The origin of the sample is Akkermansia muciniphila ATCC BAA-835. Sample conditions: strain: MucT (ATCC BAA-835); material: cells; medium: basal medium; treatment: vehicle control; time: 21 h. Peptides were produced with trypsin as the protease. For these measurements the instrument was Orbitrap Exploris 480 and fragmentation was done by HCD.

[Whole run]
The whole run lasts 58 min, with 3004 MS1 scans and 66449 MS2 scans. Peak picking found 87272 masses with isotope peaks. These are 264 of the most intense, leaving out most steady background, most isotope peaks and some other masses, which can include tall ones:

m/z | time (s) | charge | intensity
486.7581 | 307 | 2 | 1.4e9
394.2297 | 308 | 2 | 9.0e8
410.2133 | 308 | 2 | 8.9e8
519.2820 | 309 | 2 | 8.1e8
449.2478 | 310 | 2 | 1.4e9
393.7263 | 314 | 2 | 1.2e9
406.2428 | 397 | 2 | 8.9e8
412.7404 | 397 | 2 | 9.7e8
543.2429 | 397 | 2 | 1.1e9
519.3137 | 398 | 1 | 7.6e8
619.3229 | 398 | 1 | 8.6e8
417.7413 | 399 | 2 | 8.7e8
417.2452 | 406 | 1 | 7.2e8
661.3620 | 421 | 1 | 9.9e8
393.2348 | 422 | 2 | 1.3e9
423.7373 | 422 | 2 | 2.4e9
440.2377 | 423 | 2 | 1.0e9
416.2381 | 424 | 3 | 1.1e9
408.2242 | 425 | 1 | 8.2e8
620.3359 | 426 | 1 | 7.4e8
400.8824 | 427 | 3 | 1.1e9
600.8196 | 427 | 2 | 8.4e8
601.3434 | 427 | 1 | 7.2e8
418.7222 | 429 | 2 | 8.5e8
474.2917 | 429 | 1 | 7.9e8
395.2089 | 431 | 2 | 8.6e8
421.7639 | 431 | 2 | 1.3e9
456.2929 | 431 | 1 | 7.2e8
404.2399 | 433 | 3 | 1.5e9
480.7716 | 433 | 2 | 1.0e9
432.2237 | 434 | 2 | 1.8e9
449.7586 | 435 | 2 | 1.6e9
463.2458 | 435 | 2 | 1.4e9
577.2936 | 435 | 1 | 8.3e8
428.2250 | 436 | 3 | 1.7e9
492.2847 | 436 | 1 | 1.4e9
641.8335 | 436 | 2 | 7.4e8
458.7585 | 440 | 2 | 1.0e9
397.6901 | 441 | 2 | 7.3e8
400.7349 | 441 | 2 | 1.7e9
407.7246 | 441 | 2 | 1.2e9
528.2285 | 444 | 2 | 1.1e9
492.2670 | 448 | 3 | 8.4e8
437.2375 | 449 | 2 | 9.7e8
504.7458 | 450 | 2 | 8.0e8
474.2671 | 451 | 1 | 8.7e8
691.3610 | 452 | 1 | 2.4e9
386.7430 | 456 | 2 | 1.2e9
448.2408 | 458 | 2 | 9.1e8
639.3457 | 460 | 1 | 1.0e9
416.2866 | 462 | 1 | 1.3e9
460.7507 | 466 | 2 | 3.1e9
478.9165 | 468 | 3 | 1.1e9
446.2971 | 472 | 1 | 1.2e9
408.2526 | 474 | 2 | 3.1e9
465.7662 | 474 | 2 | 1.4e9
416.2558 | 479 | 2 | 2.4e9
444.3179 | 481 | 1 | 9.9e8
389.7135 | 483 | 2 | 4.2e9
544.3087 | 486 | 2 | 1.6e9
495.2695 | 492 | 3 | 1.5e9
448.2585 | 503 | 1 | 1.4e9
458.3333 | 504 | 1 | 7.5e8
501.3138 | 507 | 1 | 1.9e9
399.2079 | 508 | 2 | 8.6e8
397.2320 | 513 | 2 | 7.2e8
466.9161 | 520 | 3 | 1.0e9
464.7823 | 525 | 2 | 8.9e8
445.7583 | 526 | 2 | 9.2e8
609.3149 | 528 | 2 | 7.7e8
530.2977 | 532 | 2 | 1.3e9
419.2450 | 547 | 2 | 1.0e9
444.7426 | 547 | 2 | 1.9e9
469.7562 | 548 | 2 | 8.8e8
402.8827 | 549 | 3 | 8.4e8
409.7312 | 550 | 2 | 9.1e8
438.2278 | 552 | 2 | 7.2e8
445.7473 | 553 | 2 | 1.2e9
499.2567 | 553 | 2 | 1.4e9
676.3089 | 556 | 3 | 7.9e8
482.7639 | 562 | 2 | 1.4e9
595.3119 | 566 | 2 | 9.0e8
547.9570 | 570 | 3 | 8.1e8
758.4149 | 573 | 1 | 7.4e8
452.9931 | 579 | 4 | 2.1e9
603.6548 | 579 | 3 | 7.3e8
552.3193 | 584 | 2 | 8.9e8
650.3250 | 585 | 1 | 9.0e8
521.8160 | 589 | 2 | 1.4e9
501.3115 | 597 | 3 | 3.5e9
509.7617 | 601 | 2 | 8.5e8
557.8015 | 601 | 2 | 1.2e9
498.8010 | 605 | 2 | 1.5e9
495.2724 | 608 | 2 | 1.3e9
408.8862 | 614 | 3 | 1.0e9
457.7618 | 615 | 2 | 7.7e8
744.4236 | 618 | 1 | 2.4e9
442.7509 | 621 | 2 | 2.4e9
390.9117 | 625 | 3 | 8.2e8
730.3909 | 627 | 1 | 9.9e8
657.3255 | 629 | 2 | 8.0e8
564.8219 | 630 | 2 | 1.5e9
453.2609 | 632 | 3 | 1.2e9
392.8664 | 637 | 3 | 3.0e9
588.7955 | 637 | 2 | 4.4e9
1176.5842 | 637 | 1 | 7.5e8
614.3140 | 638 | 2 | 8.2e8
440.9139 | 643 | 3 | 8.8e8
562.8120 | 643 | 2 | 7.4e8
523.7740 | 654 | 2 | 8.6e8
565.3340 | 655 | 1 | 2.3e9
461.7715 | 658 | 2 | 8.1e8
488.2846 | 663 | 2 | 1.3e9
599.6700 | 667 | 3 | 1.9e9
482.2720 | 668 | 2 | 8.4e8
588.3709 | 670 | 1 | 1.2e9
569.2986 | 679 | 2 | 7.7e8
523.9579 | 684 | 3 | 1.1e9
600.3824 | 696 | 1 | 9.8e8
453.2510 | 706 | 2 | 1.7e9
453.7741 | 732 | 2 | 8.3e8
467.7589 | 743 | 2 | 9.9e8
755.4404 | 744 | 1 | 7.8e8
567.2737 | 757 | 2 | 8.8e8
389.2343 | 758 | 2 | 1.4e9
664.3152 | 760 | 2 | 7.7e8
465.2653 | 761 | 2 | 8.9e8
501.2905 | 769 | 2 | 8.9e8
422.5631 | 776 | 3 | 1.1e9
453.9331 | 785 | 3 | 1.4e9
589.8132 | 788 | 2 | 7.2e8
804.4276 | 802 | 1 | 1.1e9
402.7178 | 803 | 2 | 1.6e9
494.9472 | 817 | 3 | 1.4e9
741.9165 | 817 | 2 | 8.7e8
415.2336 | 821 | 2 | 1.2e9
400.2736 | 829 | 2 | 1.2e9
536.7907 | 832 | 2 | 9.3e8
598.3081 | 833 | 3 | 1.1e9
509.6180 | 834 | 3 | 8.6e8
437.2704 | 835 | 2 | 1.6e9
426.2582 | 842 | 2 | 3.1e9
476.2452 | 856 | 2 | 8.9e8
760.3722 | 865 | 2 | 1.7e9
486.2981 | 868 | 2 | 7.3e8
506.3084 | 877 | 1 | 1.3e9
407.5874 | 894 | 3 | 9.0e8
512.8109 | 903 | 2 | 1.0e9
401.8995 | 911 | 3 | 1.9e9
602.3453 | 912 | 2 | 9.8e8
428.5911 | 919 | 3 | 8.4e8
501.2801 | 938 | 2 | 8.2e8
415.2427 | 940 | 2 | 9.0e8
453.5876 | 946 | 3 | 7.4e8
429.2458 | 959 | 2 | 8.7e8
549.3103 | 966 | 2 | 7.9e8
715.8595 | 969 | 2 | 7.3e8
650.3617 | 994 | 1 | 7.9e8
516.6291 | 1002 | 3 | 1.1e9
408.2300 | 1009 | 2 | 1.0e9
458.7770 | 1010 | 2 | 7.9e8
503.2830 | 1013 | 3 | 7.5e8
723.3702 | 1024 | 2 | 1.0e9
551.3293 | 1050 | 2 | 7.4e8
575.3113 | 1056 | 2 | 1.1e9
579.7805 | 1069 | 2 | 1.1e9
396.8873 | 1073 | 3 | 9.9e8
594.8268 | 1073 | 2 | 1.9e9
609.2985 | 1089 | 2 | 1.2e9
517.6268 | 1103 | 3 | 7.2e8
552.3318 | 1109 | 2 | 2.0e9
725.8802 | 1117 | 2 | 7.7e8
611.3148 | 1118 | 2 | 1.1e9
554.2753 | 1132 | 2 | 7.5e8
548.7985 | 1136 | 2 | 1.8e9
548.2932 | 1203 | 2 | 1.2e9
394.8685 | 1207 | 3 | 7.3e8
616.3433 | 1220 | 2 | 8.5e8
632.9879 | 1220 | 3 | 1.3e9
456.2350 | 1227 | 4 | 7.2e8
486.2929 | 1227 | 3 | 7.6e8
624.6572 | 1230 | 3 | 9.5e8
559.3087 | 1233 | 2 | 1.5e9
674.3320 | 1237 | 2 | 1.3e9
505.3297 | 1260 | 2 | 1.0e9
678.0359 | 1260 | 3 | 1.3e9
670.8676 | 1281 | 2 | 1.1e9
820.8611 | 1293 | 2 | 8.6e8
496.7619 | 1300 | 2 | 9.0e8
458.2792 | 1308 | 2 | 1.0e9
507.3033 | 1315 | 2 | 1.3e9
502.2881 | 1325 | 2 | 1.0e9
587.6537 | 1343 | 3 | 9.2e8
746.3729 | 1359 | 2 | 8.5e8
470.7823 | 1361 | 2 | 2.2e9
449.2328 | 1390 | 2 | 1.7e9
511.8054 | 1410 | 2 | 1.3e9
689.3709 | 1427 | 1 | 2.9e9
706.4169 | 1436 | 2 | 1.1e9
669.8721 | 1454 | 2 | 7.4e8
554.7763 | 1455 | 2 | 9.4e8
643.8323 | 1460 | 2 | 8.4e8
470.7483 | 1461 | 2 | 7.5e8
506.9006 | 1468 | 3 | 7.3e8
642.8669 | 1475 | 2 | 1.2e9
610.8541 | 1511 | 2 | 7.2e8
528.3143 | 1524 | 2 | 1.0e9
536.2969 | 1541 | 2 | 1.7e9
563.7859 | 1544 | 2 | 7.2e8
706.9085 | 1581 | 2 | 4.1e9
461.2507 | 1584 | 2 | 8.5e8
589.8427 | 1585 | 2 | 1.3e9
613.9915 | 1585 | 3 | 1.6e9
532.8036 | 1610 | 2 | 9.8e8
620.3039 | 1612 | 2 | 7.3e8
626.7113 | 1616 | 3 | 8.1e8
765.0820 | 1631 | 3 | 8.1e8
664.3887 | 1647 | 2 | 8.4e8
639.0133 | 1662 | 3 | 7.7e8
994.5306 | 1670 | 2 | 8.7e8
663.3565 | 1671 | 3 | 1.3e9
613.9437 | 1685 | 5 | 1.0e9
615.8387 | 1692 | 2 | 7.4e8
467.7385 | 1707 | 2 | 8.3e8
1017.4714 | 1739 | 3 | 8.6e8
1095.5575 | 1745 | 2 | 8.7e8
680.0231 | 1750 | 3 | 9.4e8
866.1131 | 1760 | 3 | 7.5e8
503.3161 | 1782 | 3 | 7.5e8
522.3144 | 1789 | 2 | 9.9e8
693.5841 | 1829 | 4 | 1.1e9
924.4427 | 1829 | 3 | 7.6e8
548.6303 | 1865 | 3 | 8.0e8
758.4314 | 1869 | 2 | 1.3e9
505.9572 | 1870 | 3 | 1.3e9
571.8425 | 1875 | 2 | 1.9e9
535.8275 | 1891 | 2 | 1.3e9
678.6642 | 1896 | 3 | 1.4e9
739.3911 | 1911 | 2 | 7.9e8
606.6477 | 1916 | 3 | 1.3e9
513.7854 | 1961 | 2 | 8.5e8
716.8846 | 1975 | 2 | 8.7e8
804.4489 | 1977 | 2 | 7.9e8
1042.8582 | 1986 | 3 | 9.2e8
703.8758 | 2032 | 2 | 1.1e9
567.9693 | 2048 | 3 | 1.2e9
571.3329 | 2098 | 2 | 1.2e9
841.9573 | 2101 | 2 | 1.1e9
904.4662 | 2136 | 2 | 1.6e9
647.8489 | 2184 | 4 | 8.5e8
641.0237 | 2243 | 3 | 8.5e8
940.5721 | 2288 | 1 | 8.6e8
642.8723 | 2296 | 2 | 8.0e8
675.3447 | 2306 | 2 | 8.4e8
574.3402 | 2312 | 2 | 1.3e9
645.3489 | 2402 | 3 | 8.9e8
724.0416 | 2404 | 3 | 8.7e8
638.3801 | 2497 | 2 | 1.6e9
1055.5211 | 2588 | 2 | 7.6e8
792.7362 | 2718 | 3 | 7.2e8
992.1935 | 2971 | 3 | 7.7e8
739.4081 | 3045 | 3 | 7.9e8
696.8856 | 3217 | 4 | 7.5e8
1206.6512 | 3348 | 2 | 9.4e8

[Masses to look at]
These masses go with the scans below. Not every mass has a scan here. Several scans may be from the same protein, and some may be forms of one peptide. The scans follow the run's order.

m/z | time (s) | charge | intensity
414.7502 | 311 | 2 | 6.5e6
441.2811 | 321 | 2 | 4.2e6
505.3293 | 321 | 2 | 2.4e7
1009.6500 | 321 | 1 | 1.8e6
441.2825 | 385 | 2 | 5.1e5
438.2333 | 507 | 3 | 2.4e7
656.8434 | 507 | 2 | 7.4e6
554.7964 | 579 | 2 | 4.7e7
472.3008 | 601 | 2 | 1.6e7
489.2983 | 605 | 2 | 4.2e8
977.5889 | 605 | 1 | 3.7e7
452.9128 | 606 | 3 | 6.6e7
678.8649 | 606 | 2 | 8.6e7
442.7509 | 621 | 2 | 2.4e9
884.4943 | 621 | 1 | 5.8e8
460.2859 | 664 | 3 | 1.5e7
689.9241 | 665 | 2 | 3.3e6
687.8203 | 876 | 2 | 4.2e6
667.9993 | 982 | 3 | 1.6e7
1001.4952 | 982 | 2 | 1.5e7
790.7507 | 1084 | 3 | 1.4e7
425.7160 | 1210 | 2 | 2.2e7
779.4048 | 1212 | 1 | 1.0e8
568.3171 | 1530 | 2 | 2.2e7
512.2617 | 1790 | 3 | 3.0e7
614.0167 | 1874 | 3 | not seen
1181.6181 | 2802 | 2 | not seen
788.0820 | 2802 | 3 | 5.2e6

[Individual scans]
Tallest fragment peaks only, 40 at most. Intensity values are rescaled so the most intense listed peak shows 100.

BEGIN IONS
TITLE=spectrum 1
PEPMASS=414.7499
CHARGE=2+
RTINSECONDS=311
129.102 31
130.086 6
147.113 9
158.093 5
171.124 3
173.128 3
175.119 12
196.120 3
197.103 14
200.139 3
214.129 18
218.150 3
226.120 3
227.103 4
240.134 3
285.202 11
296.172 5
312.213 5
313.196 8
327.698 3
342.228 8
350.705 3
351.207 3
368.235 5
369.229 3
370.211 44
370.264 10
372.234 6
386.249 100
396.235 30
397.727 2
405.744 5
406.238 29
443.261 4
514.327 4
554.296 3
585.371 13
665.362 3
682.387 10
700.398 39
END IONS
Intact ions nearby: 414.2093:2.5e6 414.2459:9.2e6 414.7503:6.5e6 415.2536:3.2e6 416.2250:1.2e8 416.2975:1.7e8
Top hit: KDAKPAAK
Posterior probability: 99%
Source protein: Uncharacterized protein (Amuc_0222, B2UMB6)
Labelled peaks: 147.113 (y1), 218.150 (y2), 585.371 (y6), 700.398 (y7), 350.705 (y7 2+), 443.261 (b4), 682.387 (b7), 129.102 (y1-H2O), 130.086 (y1-NH3), 200.139 (y2-H2O), 226.120 (b2-H2O), 227.103 (b2-NH3), 665.362 (b7-NH3), 405.744 (precursor-H2O 2+), 406.238 (precursor-NH3 2+), 240.134 (int PAA)

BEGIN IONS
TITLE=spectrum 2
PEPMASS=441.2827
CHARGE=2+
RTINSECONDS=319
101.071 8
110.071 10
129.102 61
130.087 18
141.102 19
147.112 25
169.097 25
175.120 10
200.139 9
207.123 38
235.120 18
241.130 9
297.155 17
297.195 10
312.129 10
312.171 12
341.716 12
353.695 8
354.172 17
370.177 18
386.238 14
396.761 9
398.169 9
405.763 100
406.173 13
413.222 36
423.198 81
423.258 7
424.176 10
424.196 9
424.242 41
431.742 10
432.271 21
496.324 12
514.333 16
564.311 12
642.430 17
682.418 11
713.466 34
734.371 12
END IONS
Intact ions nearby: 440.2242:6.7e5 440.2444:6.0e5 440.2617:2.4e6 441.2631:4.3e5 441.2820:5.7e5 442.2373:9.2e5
Top hit: APAKKPAAK
Posterior probability: 99%
Source protein: Uncharacterized protein (Amuc_0222, B2UMB6)
Labelled peaks: 147.112 (y1), 386.238 (y4), 514.333 (y5), 642.430 (y6), 713.466 (y7), 405.763 (y8 2+), 169.097 (b2), 496.324 (b5), 297.195 (b6 2+), 129.102 (y1-H2O), 130.087 (y1-NH3), 200.139 (y2-H2O), 141.102 (a2)

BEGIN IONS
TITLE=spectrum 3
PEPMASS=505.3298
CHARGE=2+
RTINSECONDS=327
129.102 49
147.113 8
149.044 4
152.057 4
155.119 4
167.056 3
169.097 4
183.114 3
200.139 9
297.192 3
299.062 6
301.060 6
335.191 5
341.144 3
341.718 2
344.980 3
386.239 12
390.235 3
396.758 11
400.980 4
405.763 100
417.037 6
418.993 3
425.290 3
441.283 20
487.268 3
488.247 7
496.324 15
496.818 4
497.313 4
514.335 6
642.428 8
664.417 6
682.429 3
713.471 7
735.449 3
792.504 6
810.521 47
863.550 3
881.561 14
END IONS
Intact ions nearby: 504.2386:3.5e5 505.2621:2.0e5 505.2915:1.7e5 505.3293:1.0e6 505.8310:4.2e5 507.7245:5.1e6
Relative to scan 2, the neutral mass is about 128.09 Da heavier. Recurring here: that scan's y1, y4, y5, y6, y7 and y8 2+. Moved by the same mass: that scan's b2 to 297.192 (b3 here).
Top hit: KAPAKKPAAK
Posterior probability: 99%
Source protein: Uncharacterized protein (Amuc_0222, B2UMB6)
Labelled peaks: 147.113 (y1), 386.239 (y4), 514.335 (y5), 642.428 (y6), 713.471 (y7), 810.521 (y8), 405.763 (y8 2+), 881.561 (y9), 441.283 (y9 2+), 200.139 (b2), 297.192 (b3), 496.324 (b5), 792.504 (b8), 396.758 (b8 2+), 863.550 (b9), 129.102 (y1-H2O), 497.313 (y5-NH3), 183.114 (b2-NH3), 496.818 (precursor-NH3 2+), 169.097 (int AP), 425.290 (int PAKK)

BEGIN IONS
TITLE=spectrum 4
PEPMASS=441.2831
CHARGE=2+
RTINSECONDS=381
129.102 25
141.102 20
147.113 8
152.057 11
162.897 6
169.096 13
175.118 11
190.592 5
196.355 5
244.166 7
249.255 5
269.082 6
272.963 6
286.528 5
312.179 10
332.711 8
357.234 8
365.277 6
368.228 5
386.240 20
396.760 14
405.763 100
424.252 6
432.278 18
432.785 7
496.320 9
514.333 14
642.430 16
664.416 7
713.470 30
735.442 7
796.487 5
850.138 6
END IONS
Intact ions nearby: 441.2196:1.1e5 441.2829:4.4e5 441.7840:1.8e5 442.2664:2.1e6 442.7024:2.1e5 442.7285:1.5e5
Same precursor as scan 2. Shared peaks include that scan's b2, b5, y1, y4, y5, y6, y7 and y8 2+.
Top hit: APAKKPAAK
Posterior probability: 99%
Source protein: Uncharacterized protein (Amuc_0222, B2UMB6)
Labelled peaks: 147.113 (y1), 386.240 (y4), 514.333 (y5), 642.430 (y6), 713.470 (y7), 357.234 (y7 2+), 405.763 (y8 2+), 169.096 (b2), 368.228 (b4), 496.320 (b5), 664.416 (b7), 332.711 (b7 2+), 735.442 (b8), 129.102 (y1-H2O), 141.102 (a2), 432.278 (precursor-H2O 2+)

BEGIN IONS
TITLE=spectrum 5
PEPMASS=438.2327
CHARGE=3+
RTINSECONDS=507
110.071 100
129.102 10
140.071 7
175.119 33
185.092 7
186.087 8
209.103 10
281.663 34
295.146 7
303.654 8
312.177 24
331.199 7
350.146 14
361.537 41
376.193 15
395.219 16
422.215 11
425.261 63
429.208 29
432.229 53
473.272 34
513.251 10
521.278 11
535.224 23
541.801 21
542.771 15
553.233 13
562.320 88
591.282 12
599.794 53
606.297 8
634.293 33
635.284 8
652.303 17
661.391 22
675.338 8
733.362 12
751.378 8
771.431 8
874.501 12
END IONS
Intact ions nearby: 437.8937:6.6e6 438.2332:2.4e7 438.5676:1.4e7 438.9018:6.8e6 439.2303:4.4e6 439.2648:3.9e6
Top hit: ETHANVVHLHR
Posterior probability: 99%
Source protein: DUF58 domain-containing protein (Amuc_1780, B2UMP2)
Labelled peaks: 175.119 (y1), 312.177 (y2), 425.261 (y3), 562.320 (y4), 281.663 (y4 2+), 661.391 (y5), 331.199 (y5 2+), 874.501 (y7), 473.272 (y8 2+), 541.801 (y9 2+), 361.537 (y9 3+), 395.219 (y10 3+), 553.233 (b5), 652.303 (b6), 751.378 (b7), 376.193 (b7 2+), 350.146 (b3-H2O), 535.224 (b5-H2O), 634.293 (b6-H2O), 635.284 (b6-NH3), 733.362 (b7-H2O), 432.229 (precursor-H2O 3+), 186.087 (int AN), 209.103 (int HA), 422.215 (int HANV), 110.071 (immonium H)

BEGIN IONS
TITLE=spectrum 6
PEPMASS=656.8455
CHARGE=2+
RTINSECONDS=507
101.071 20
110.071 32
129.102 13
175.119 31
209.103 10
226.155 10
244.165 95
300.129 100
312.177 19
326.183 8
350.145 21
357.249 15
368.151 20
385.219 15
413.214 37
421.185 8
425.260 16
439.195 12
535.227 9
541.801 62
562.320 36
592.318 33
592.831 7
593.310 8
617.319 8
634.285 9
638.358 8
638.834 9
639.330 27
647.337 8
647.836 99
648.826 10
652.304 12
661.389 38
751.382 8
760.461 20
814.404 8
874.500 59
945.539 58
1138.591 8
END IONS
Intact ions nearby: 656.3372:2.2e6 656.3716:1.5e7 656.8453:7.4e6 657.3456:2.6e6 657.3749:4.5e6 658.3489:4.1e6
The same neutral mass as scan 5, at another charge and at about the same time. Shared peaks include scan 5's b7, y1, y2, y3, y4, y5, y7 and y9 2+.
Top hit: ETHANVVHLHR
Posterior probability: 99%
Source protein: DUF58 domain-containing protein (Amuc_1780, B2UMP2)
Labelled peaks: 175.119 (y1), 312.177 (y2), 425.260 (y3), 562.320 (y4), 661.389 (y5), 760.461 (y6), 874.500 (y7), 945.539 (y8), 541.801 (y9 2+), 592.318 (y10 2+), 368.151 (b3), 439.195 (b4), 652.304 (b6), 751.382 (b7), 350.145 (b3-H2O), 421.185 (b4-H2O), 535.227 (b5-H2O), 634.285 (b6-H2O), 647.836 (precursor-H2O 2+), 209.103 (int HA), 110.071 (immonium H)

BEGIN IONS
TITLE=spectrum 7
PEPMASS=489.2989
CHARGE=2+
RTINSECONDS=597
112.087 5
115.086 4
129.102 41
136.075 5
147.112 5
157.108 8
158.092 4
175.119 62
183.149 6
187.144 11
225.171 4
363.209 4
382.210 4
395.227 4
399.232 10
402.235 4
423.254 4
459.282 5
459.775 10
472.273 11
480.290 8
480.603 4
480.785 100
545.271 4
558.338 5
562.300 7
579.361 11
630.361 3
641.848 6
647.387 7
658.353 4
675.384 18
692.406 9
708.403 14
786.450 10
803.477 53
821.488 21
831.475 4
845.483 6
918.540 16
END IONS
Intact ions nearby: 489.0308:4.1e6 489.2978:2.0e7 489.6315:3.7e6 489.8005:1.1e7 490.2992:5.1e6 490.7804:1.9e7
Top hit: RIEYLKR
Posterior probability: 99%
Source protein: Uncharacterized protein (Amuc_0222, B2UMB6)
Labelled peaks: 175.119 (y1), 579.361 (y4), 708.403 (y5), 821.488 (y6), 399.232 (b3), 562.300 (b4), 675.384 (b5), 803.477 (b6), 157.108 (y1-H2O), 158.092 (y1-NH3), 382.210 (b3-NH3), 545.271 (b4-NH3), 658.353 (b5-NH3), 786.450 (b6-NH3), 647.387 (a5), 480.290 (precursor-H2O 2+), 480.785 (precursor-NH3 2+), 112.087 (immonium R-NH3), 136.075 (immonium Y)

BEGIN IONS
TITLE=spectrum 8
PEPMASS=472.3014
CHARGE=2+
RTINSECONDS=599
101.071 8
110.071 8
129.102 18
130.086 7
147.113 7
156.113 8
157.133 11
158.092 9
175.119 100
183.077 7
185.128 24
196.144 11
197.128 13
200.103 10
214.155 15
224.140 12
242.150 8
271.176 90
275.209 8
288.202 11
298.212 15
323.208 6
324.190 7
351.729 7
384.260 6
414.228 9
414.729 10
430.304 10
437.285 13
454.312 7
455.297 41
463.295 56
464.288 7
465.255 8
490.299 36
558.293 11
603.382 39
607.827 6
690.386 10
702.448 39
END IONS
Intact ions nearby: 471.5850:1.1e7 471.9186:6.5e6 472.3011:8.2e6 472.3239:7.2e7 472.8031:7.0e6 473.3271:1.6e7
Top hit: QLVLSQKK
Posterior probability: 99%
Source protein: DUF58 domain-containing protein (Amuc_1780, B2UMP2)
Labelled peaks: 147.113 (y1), 275.209 (y2), 490.299 (y4), 603.382 (y5), 702.448 (y6), 351.729 (y6 2+), 242.150 (b2), 129.102 (y1-H2O), 130.086 (y1-NH3), 224.140 (b2-H2O), 323.208 (b3-H2O), 324.190 (b3-NH3), 101.071 (a1), 214.155 (a2), 463.295 (precursor-H2O 2+)

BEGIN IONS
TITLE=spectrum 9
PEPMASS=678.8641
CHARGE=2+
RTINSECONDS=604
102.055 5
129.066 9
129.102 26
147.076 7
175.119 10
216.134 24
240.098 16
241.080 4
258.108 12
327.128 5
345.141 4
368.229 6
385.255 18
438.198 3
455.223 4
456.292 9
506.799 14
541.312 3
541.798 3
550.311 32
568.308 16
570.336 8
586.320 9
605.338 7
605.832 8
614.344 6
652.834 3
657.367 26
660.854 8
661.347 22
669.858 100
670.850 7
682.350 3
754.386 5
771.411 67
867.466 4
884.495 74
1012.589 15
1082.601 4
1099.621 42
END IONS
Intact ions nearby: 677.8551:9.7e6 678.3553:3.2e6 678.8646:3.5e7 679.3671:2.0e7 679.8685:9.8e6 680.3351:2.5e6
Top hit: EQSKLNSNAPIR
Posterior probability: 99%
Source protein: Uncharacterized protein (Amuc_0222, B2UMB6)
Labelled peaks: 175.119 (y1), 385.255 (y3), 456.292 (y4), 570.336 (y5), 657.367 (y6), 771.411 (y7), 884.495 (y8), 1012.589 (y9), 506.799 (y9 2+), 1099.621 (y10), 550.311 (y10 2+), 614.344 (y11 2+), 258.108 (b2), 345.141 (b3), 586.320 (b5), 368.229 (y3-NH3), 754.386 (y7-NH3), 867.466 (y8-NH3), 1082.601 (y10-NH3), 541.312 (y10-H2O 2+), 541.798 (y10-NH3 2+), 605.338 (y11-H2O 2+), 605.832 (y11-NH3 2+), 240.098 (b2-H2O), 241.080 (b2-NH3), 327.128 (b3-H2O), 455.223 (b4-H2O), 568.308 (b5-H2O), 682.350 (b6-H2O), 102.055 (a1), 669.858 (precursor-H2O 2+), 216.134 (int SK)

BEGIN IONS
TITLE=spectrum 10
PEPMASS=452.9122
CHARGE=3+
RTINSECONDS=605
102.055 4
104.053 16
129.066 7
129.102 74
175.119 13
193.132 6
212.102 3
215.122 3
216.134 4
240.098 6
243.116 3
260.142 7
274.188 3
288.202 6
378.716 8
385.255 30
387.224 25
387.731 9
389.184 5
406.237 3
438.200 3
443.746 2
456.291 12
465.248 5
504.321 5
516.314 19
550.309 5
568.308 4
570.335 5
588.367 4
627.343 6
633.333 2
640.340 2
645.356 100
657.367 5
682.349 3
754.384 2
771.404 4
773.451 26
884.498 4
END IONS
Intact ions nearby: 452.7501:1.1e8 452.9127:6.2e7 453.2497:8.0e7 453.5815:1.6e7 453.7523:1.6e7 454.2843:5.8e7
Same neutral mass as scan 9, in a different charge state and at about the same time. Shared peaks include scan 9's y1, y3, y4, y5, y6, y7, y8 and y10 2+.
Top hit: EQSKLNSNAPIR
Posterior probability: 99%
Source protein: Uncharacterized protein (Amuc_0222, B2UMB6)
Labelled peaks: 175.119 (y1), 288.202 (y2), 385.255 (y3), 193.132 (y3 2+), 456.291 (y4), 570.335 (y5), 657.367 (y6), 771.404 (y7), 884.498 (y8), 550.309 (y10 2+), 640.340 (y6-NH3), 754.384 (y7-NH3), 240.098 (b2-H2O), 568.308 (b5-H2O), 682.349 (b6-H2O), 102.055 (a1)
Probable co-eluting peptide: MKEEIVR (2+), giving 260.142 (b2), 274.188 (y2), 389.184 (b3), 516.314 (y4), 645.356 (y5), 773.451 (y6)

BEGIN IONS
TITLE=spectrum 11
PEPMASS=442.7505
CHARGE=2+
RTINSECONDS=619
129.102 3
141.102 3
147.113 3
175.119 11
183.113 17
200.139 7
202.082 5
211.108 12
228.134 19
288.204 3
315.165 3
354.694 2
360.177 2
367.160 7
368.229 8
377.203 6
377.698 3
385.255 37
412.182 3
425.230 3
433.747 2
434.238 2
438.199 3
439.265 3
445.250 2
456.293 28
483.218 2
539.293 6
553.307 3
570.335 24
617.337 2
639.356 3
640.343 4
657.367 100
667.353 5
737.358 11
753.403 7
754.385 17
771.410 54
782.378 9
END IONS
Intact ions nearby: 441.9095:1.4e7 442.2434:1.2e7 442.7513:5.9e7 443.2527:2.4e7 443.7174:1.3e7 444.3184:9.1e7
Compared with scan 9, the neutral mass is about 472.23 Da lighter. The peaks in common include that scan's y1, y3, y4, y5, y6 and y7.
Top hit: LNSNAPIR
Posterior probability: 99%
Source protein: Uncharacterized protein (Amuc_0222, B2UMB6)
Labelled peaks: 175.119 (y1), 288.204 (y2), 385.255 (y3), 456.293 (y4), 570.335 (y5), 657.367 (y6), 771.410 (y7), 228.134 (b2), 315.165 (b3), 368.229 (y3-NH3), 439.265 (y4-NH3), 553.307 (y5-NH3), 639.356 (y6-H2O), 640.343 (y6-NH3), 753.403 (y7-H2O), 754.385 (y7-NH3), 377.203 (y7-H2O 2+), 377.698 (y7-NH3 2+), 211.108 (b2-NH3), 412.182 (b4-NH3), 483.218 (b5-NH3), 200.139 (a2), 433.747 (precursor-H2O 2+), 434.238 (precursor-NH3 2+), 202.082 (int NS)

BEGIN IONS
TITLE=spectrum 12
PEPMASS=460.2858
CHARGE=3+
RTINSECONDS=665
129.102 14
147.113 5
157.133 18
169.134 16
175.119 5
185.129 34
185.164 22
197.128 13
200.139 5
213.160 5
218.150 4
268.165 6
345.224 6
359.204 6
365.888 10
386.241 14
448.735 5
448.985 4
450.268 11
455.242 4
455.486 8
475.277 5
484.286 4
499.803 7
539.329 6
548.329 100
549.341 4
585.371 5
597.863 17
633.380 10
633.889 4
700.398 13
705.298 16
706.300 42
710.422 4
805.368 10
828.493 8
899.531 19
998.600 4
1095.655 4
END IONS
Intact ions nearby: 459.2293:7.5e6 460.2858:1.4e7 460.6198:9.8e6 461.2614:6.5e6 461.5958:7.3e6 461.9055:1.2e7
Relative to scan 1, the neutral mass is about 550.35 Da heavier. The peaks in common include scan 1's y1, y2, y6 and y7.
Top hit: LAVPVAKDAKPAAK
Posterior probability: 99%
Source protein: Uncharacterized protein (Amuc_0222, B2UMB6)
Labelled peaks: 147.113 (y1), 218.150 (y2), 386.241 (y4), 585.371 (y6), 700.398 (y7), 828.493 (y8), 899.531 (y9), 450.268 (y9 2+), 998.600 (y10), 499.803 (y10 2+), 1095.655 (y11), 548.329 (y11 2+), 365.888 (y11 3+), 597.863 (y12 2+), 633.380 (y13 2+), 185.129 (b2), 129.102 (y1-H2O), 200.139 (y2-H2O), 539.329 (y11-H2O 2+), 157.133 (a2), 169.134 (int VP-CO), 197.128 (int VP), 268.165 (int AVP)

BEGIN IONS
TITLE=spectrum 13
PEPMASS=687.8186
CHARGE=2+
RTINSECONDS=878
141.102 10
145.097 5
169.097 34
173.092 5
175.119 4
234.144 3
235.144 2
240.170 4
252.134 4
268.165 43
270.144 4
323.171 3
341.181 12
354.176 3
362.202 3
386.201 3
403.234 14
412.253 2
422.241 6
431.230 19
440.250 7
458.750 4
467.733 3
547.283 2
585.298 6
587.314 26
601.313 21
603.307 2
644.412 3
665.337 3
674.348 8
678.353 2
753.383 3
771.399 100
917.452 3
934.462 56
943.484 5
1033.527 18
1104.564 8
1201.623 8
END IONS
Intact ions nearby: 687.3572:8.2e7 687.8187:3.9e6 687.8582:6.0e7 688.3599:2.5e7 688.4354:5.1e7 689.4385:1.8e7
Top hit: NDGADQNISDVAR
Posterior probability: 35%
Source protein: DUF58 domain-containing protein (Amuc_1780, B2UMP2), if the peptide is right
Labelled peaks: 175.119 (y1), 547.283 (y5)

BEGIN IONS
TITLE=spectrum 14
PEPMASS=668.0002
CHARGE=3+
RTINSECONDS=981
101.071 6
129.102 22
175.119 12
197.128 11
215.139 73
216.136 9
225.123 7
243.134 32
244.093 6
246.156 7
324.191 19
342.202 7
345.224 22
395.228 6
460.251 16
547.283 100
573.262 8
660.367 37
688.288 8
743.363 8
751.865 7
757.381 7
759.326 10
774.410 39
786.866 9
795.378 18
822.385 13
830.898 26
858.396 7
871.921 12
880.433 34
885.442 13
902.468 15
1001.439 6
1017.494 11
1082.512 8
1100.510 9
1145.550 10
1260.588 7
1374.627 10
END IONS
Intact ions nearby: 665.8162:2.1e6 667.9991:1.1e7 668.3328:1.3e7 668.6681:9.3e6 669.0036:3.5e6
Top hit: EIVASKNDGADQNISDVAR
Posterior probability: 99%
Source protein: DUF58 domain-containing protein (Amuc_1780, B2UMP2)
Labelled peaks: 175.119 (y1), 246.156 (y2), 345.224 (y3), 460.251 (y4), 547.283 (y5), 660.367 (y6), 774.410 (y7), 902.468 (y8), 1017.494 (y9), 1145.550 (y11), 1260.588 (y12), 1374.627 (y13), 751.865 (y14 2+), 795.378 (y15 2+), 830.898 (y16 2+), 880.433 (y17 2+), 243.134 (b2), 342.202 (b3), 757.381 (y7-NH3), 885.442 (y8-NH3), 786.866 (y15-NH3 2+), 822.385 (y16-NH3 2+), 871.921 (y17-NH3 2+), 225.123 (b2-H2O), 324.191 (b3-H2O), 395.228 (b4-H2O), 1082.512 (b11-H2O), 215.139 (a2), 216.136 (int SK), 244.093 (int DQ), 101.071 (immonium Q)

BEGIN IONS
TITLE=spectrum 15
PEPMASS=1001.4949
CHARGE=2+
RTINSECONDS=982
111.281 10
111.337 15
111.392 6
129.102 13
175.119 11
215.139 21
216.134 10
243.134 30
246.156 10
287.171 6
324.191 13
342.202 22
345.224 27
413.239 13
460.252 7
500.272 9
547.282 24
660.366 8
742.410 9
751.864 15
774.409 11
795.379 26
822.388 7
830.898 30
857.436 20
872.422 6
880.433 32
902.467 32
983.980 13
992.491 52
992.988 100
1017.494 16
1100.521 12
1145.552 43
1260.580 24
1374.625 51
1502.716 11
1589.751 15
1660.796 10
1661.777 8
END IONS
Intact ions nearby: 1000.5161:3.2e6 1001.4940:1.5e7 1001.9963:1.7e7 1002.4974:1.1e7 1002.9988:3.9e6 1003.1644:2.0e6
Same neutral mass as scan 14, at another charge and at about the same time. Shared peaks include that scan's y9, y11, y12, y13, y14 2+, y15 2+, y16 2+ and y17 2+.
Top hit: EIVASKNDGADQNISDVAR
Posterior probability: 99%
Source protein: DUF58 domain-containing protein (Amuc_1780, B2UMP2)
Labelled peaks: 175.119 (y1), 246.156 (y2), 345.224 (y3), 460.252 (y4), 547.282 (y5), 660.366 (y6), 774.409 (y7), 902.467 (y8), 1017.494 (y9), 1145.552 (y11), 1260.580 (y12), 1374.625 (y13), 1502.716 (y14), 751.864 (y14 2+), 1589.751 (y15), 795.379 (y15 2+), 1660.796 (y16), 830.898 (y16 2+), 880.433 (y17 2+), 243.134 (b2), 342.202 (b3), 413.239 (b4), 500.272 (b5), 742.410 (b7), 857.436 (b8), 1100.521 (b11), 822.388 (y16-NH3 2+), 324.191 (b3-H2O), 215.139 (a2), 992.491 (precursor-H2O 2+), 992.988 (precursor-NH3 2+), 216.134 (int SK), 287.171 (int ASK)

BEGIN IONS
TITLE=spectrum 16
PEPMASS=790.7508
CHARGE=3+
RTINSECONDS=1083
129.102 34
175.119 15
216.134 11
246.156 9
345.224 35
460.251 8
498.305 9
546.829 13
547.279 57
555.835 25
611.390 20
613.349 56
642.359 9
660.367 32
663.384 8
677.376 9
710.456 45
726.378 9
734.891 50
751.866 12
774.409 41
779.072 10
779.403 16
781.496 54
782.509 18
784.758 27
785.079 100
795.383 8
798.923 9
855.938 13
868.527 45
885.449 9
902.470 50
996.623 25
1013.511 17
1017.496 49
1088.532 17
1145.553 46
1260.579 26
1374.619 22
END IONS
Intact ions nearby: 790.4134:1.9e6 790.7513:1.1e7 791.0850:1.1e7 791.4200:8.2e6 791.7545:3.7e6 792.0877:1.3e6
Compared with scan 14, this peptide measures about 368.25 Da heavier. Recurring here: scan 14's y7, y8, y9, y11, y12, y13, y14 2+ and y15 2+. Shifted by that mass: scan 14's b2 to 611.390 (b5 here), b3 to 710.456 (b6 here).
Top hit: IVREIVASKNDGADQNISDVAR
Posterior probability: 99%
Source protein: DUF58 domain-containing protein (Amuc_1780, B2UMP2)
Labelled peaks: 175.119 (y1), 246.156 (y2), 345.224 (y3), 460.251 (y4), 547.279 (y5), 660.367 (y6), 774.409 (y7), 902.470 (y8), 1017.496 (y9), 1088.532 (y10), 1145.553 (y11), 1260.579 (y12), 1374.619 (y13), 751.866 (y14 2+), 795.383 (y15 2+), 498.305 (b4), 611.390 (b5), 710.456 (b6), 781.496 (b7), 868.527 (b8), 996.623 (b9), 555.835 (b10 2+), 613.349 (b11 2+), 677.376 (b13 2+), 734.891 (b14 2+), 798.923 (b15 2+), 855.938 (b16 2+), 1013.511 (b19 2+), 642.359 (y6-H2O), 885.449 (y8-NH3), 546.829 (b10-H2O 2+), 726.378 (b14-NH3 2+), 785.079 (precursor-NH3 3+), 216.134 (int SK)

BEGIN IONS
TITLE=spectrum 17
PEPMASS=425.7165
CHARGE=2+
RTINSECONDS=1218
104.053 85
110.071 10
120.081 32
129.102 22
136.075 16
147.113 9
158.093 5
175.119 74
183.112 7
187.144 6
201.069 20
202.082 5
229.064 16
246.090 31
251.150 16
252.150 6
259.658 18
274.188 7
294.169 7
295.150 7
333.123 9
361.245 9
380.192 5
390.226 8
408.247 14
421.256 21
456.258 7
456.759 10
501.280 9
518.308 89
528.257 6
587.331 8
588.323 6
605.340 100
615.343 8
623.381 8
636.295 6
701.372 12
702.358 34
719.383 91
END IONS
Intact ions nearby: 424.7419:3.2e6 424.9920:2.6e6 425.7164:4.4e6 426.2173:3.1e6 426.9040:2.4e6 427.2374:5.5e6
Top hit: MNSPFVR
Posterior probability: 99%
Source protein: DUF58 domain-containing protein (Amuc_1780, B2UMP2)
Labelled peaks: 175.119 (y1), 274.188 (y2), 421.256 (y3), 518.308 (y4), 259.658 (y4 2+), 605.340 (y5), 719.383 (y6), 246.090 (b2), 333.123 (b3), 158.093 (y1-NH3), 501.280 (y4-NH3), 587.331 (y5-H2O), 294.169 (y5-H2O 2+), 701.372 (y6-H2O), 702.358 (y6-NH3), 229.064 (b2-NH3), 202.082 (int NS), 104.053 (immonium M), 120.081 (immonium F)

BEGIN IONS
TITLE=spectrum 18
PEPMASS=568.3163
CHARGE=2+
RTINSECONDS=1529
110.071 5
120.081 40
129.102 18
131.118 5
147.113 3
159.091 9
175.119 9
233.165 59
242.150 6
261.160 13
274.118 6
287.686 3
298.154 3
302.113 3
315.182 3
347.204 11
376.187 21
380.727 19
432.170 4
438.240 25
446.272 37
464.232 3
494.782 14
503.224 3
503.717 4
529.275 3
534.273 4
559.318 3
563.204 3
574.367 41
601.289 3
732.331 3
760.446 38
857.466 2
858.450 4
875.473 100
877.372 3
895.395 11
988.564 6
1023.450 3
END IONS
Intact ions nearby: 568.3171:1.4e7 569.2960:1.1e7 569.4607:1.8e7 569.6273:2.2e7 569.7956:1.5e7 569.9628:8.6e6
Top hit: FIDWKVTAR
Posterior probability: 99%
Source protein: DUF58 domain-containing protein (Amuc_1780, B2UMP2)
Labelled peaks: 175.119 (y1), 347.204 (y3), 446.272 (y4), 574.367 (y5), 287.686 (y5 2+), 760.446 (y6), 380.727 (y6 2+), 875.473 (y7), 438.240 (y7 2+), 988.564 (y8), 494.782 (y8 2+), 261.160 (b2), 376.187 (b3), 857.466 (y7-H2O), 858.450 (y7-NH3), 233.165 (a2), 274.118 (int DW-CO), 302.113 (int DW), 315.182 (int WK), 529.275 (int DWKV), 120.081 (immonium F), 159.091 (immonium W)
Probable co-eluting peptide: IQYMHMWK (2+), giving 147.113 (y1), 242.150 (b2), 464.232 (y3), 601.289 (y4), 732.331 (y5), 895.395 (y6), 1023.450 (y7)

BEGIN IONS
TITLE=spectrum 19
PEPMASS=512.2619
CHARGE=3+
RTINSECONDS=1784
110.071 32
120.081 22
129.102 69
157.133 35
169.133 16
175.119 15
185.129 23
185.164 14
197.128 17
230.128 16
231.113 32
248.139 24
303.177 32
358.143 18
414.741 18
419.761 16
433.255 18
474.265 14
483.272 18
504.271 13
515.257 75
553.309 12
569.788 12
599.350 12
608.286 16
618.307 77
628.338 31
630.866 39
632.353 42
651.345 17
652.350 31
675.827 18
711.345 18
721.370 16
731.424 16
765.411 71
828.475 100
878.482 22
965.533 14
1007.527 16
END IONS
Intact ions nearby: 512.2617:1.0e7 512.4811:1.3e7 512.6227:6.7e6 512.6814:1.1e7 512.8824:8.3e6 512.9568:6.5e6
Top hit: IADPMELHLPDAGR
Posterior probability: 99%
Source protein: DUF58 domain-containing protein (Amuc_1780, B2UMP2)
Labelled peaks: 175.119 (y1), 303.177 (y3), 515.257 (y5), 628.338 (y6), 878.482 (y8), 1007.527 (y9), 504.271 (y9 2+), 569.788 (y10 2+), 618.307 (y11 2+), 675.827 (y12 2+), 711.345 (y13 2+), 185.129 (b2), 157.133 (a2), 358.143 (int PME), 608.286 (int PMELH), 721.370 (int PMELHL), 110.071 (immonium H)
Probable co-eluting peptide: QFPVVHPVCAVALR (3+), giving 632.353 (y6), 731.424 (y7), 828.475 (y8), 965.533 (y9)

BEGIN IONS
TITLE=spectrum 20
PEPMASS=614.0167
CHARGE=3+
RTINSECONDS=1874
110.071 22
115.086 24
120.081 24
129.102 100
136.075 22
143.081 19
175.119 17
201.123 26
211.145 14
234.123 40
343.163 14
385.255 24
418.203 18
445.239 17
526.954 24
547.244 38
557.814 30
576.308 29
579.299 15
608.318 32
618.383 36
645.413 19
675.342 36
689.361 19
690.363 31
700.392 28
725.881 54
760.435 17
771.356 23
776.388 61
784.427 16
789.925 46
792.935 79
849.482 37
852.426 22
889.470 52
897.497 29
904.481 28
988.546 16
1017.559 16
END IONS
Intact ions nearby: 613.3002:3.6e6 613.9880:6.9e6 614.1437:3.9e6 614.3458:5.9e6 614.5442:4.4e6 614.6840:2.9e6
Top hit: AALGQLNFKHDFIPIR
Posterior probability: 90%
Source protein: DUF58 domain-containing protein (Amuc_1780, B2UMP2)
Labelled peaks: 175.119 (y1), 385.255 (y3), 645.413 (y5), 760.435 (y6), 897.497 (y7), 700.392 (y11 2+), 792.935 (y13 2+), 849.482 (y14 2+), 143.081 (b2), 784.427 (y13-NH3 2+), 115.086 (a2), 110.071 (immonium H), 120.081 (immonium F)
Probable co-eluting peptide: NFKAEVYVLTKEEGGR (3+), giving 418.203 (y4), 547.244 (y5), 675.342 (y6), 689.361 (b6), 776.388 (y7), 852.426 (b7), 889.470 (y8), 988.546 (y9)

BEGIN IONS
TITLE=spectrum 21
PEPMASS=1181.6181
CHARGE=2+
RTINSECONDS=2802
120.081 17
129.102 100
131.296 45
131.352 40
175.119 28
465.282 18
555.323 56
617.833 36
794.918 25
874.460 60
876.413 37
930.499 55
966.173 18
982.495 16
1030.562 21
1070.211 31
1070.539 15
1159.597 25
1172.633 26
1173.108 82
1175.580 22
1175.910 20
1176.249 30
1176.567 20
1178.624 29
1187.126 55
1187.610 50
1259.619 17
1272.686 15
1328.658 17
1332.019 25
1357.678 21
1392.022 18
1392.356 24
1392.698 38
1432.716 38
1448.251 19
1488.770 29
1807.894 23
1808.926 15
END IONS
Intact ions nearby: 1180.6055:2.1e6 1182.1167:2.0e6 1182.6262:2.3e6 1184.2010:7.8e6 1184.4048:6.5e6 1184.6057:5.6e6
Top hit: RLGIDFLDLQTTDNFMPPLR
Posterior probability: 90%
Source protein: DUF58 domain-containing protein (Amuc_1780, B2UMP2)
Labelled peaks: 175.119 (y1), 874.460 (y7), 1432.716 (y12), 1807.894 (y15), 555.323 (b5), 930.499 (b8), 1272.686 (b11), 1488.770 (b13), 465.282 (y4-NH3), 1173.108 (precursor-NH3 2+), 120.081 (immonium F)

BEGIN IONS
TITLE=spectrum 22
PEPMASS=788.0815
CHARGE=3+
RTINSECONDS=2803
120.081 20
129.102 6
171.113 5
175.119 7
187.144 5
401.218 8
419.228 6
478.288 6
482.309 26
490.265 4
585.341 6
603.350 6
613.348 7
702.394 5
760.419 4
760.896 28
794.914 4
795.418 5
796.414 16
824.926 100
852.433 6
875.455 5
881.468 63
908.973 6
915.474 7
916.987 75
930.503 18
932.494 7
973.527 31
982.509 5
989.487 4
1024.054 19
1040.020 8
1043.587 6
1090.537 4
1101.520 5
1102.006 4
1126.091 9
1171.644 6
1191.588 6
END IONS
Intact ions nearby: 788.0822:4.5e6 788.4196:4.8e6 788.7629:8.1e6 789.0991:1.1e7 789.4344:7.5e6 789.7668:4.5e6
Top hit: RLGIDFLDLQTTDNFMPPLR
Posterior probability: 99%
Source protein: DUF58 domain-containing protein (Amuc_1780, B2UMP2)
Labelled peaks: 175.119 (y1), 482.309 (y4), 613.348 (y5), 760.419 (y6), 989.487 (y8), 1090.537 (y9), 1191.588 (y10), 702.394 (b6), 930.503 (b8), 1043.587 (b9), 1171.644 (b10), 120.081 (immonium F)

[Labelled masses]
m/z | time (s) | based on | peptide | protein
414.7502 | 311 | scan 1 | KDAKPAAK | Uncharacterized protein (B2UMB6)
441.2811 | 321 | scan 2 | APAKKPAAK | Uncharacterized protein (B2UMB6)
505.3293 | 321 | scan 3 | KAPAKKPAAK | Uncharacterized protein (B2UMB6)
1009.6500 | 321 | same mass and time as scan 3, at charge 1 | KAPAKKPAAK | Uncharacterized protein (B2UMB6)
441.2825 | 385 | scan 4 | APAKKPAAK | Uncharacterized protein (B2UMB6)
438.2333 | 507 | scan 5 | ETHANVVHLHR | DUF58 domain-containing protein (B2UMP2)
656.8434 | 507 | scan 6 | ETHANVVHLHR | DUF58 domain-containing protein (B2UMP2)
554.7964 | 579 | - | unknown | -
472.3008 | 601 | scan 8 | QLVLSQKK | DUF58 domain-containing protein (B2UMP2)
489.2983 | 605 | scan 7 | RIEYLKR | Uncharacterized protein (B2UMB6)
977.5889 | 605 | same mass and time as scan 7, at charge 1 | RIEYLKR | Uncharacterized protein (B2UMB6)
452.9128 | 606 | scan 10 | EQSKLNSNAPIR | Uncharacterized protein (B2UMB6)
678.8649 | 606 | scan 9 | EQSKLNSNAPIR | Uncharacterized protein (B2UMB6)
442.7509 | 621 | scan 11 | LNSNAPIR | Uncharacterized protein (B2UMB6)
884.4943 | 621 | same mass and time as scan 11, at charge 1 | LNSNAPIR | Uncharacterized protein (B2UMB6)
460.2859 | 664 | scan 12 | LAVPVAKDAKPAAK | Uncharacterized protein (B2UMB6)
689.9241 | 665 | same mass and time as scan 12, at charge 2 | LAVPVAKDAKPAAK | Uncharacterized protein (B2UMB6)
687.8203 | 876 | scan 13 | NDGADQNISDVAR (only a guess) | DUF58 domain-containing protein (B2UMP2), if the peptide is right
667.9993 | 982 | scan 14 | EIVASKNDGADQNISDVAR | DUF58 domain-containing protein (B2UMP2)
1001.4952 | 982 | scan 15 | EIVASKNDGADQNISDVAR | DUF58 domain-containing protein (B2UMP2)
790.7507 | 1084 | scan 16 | IVREIVASKNDGADQNISDVAR | DUF58 domain-containing protein (B2UMP2)
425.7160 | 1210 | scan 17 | MNSPFVR | DUF58 domain-containing protein (B2UMP2)
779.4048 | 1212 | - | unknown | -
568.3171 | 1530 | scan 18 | FIDWKVTAR | DUF58 domain-containing protein (B2UMP2)
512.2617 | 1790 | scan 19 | IADPMELHLPDAGR | DUF58 domain-containing protein (B2UMP2)
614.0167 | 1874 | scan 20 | AALGQLNFKHDFIPIR | DUF58 domain-containing protein (B2UMP2)
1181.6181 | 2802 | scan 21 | RLGIDFLDLQTTDNFMPPLR | DUF58 domain-containing protein (B2UMP2)
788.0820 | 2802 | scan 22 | RLGIDFLDLQTTDNFMPPLR | DUF58 domain-containing protein (B2UMP2)

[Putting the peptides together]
- Scans 1, 2, 3, 4, 7, 9, 10, 11 and 12: 7 peptides of Uncharacterized protein (Amuc_0222, B2UMB6). These scans cover residues 14-20, 23-48 and 73-82 of its 90 residues.
- Scans 5, 6, 8, 14, 15, 16, 17, 18, 19, 20, 21 and 22: 9 peptides of DUF58 domain-containing protein (Amuc_1780, B2UMP2). These scans cover residues 55-70, 148-177, 194-223, 246-256 and 265-284 of its 296 residues. Scan 13 may belong here too.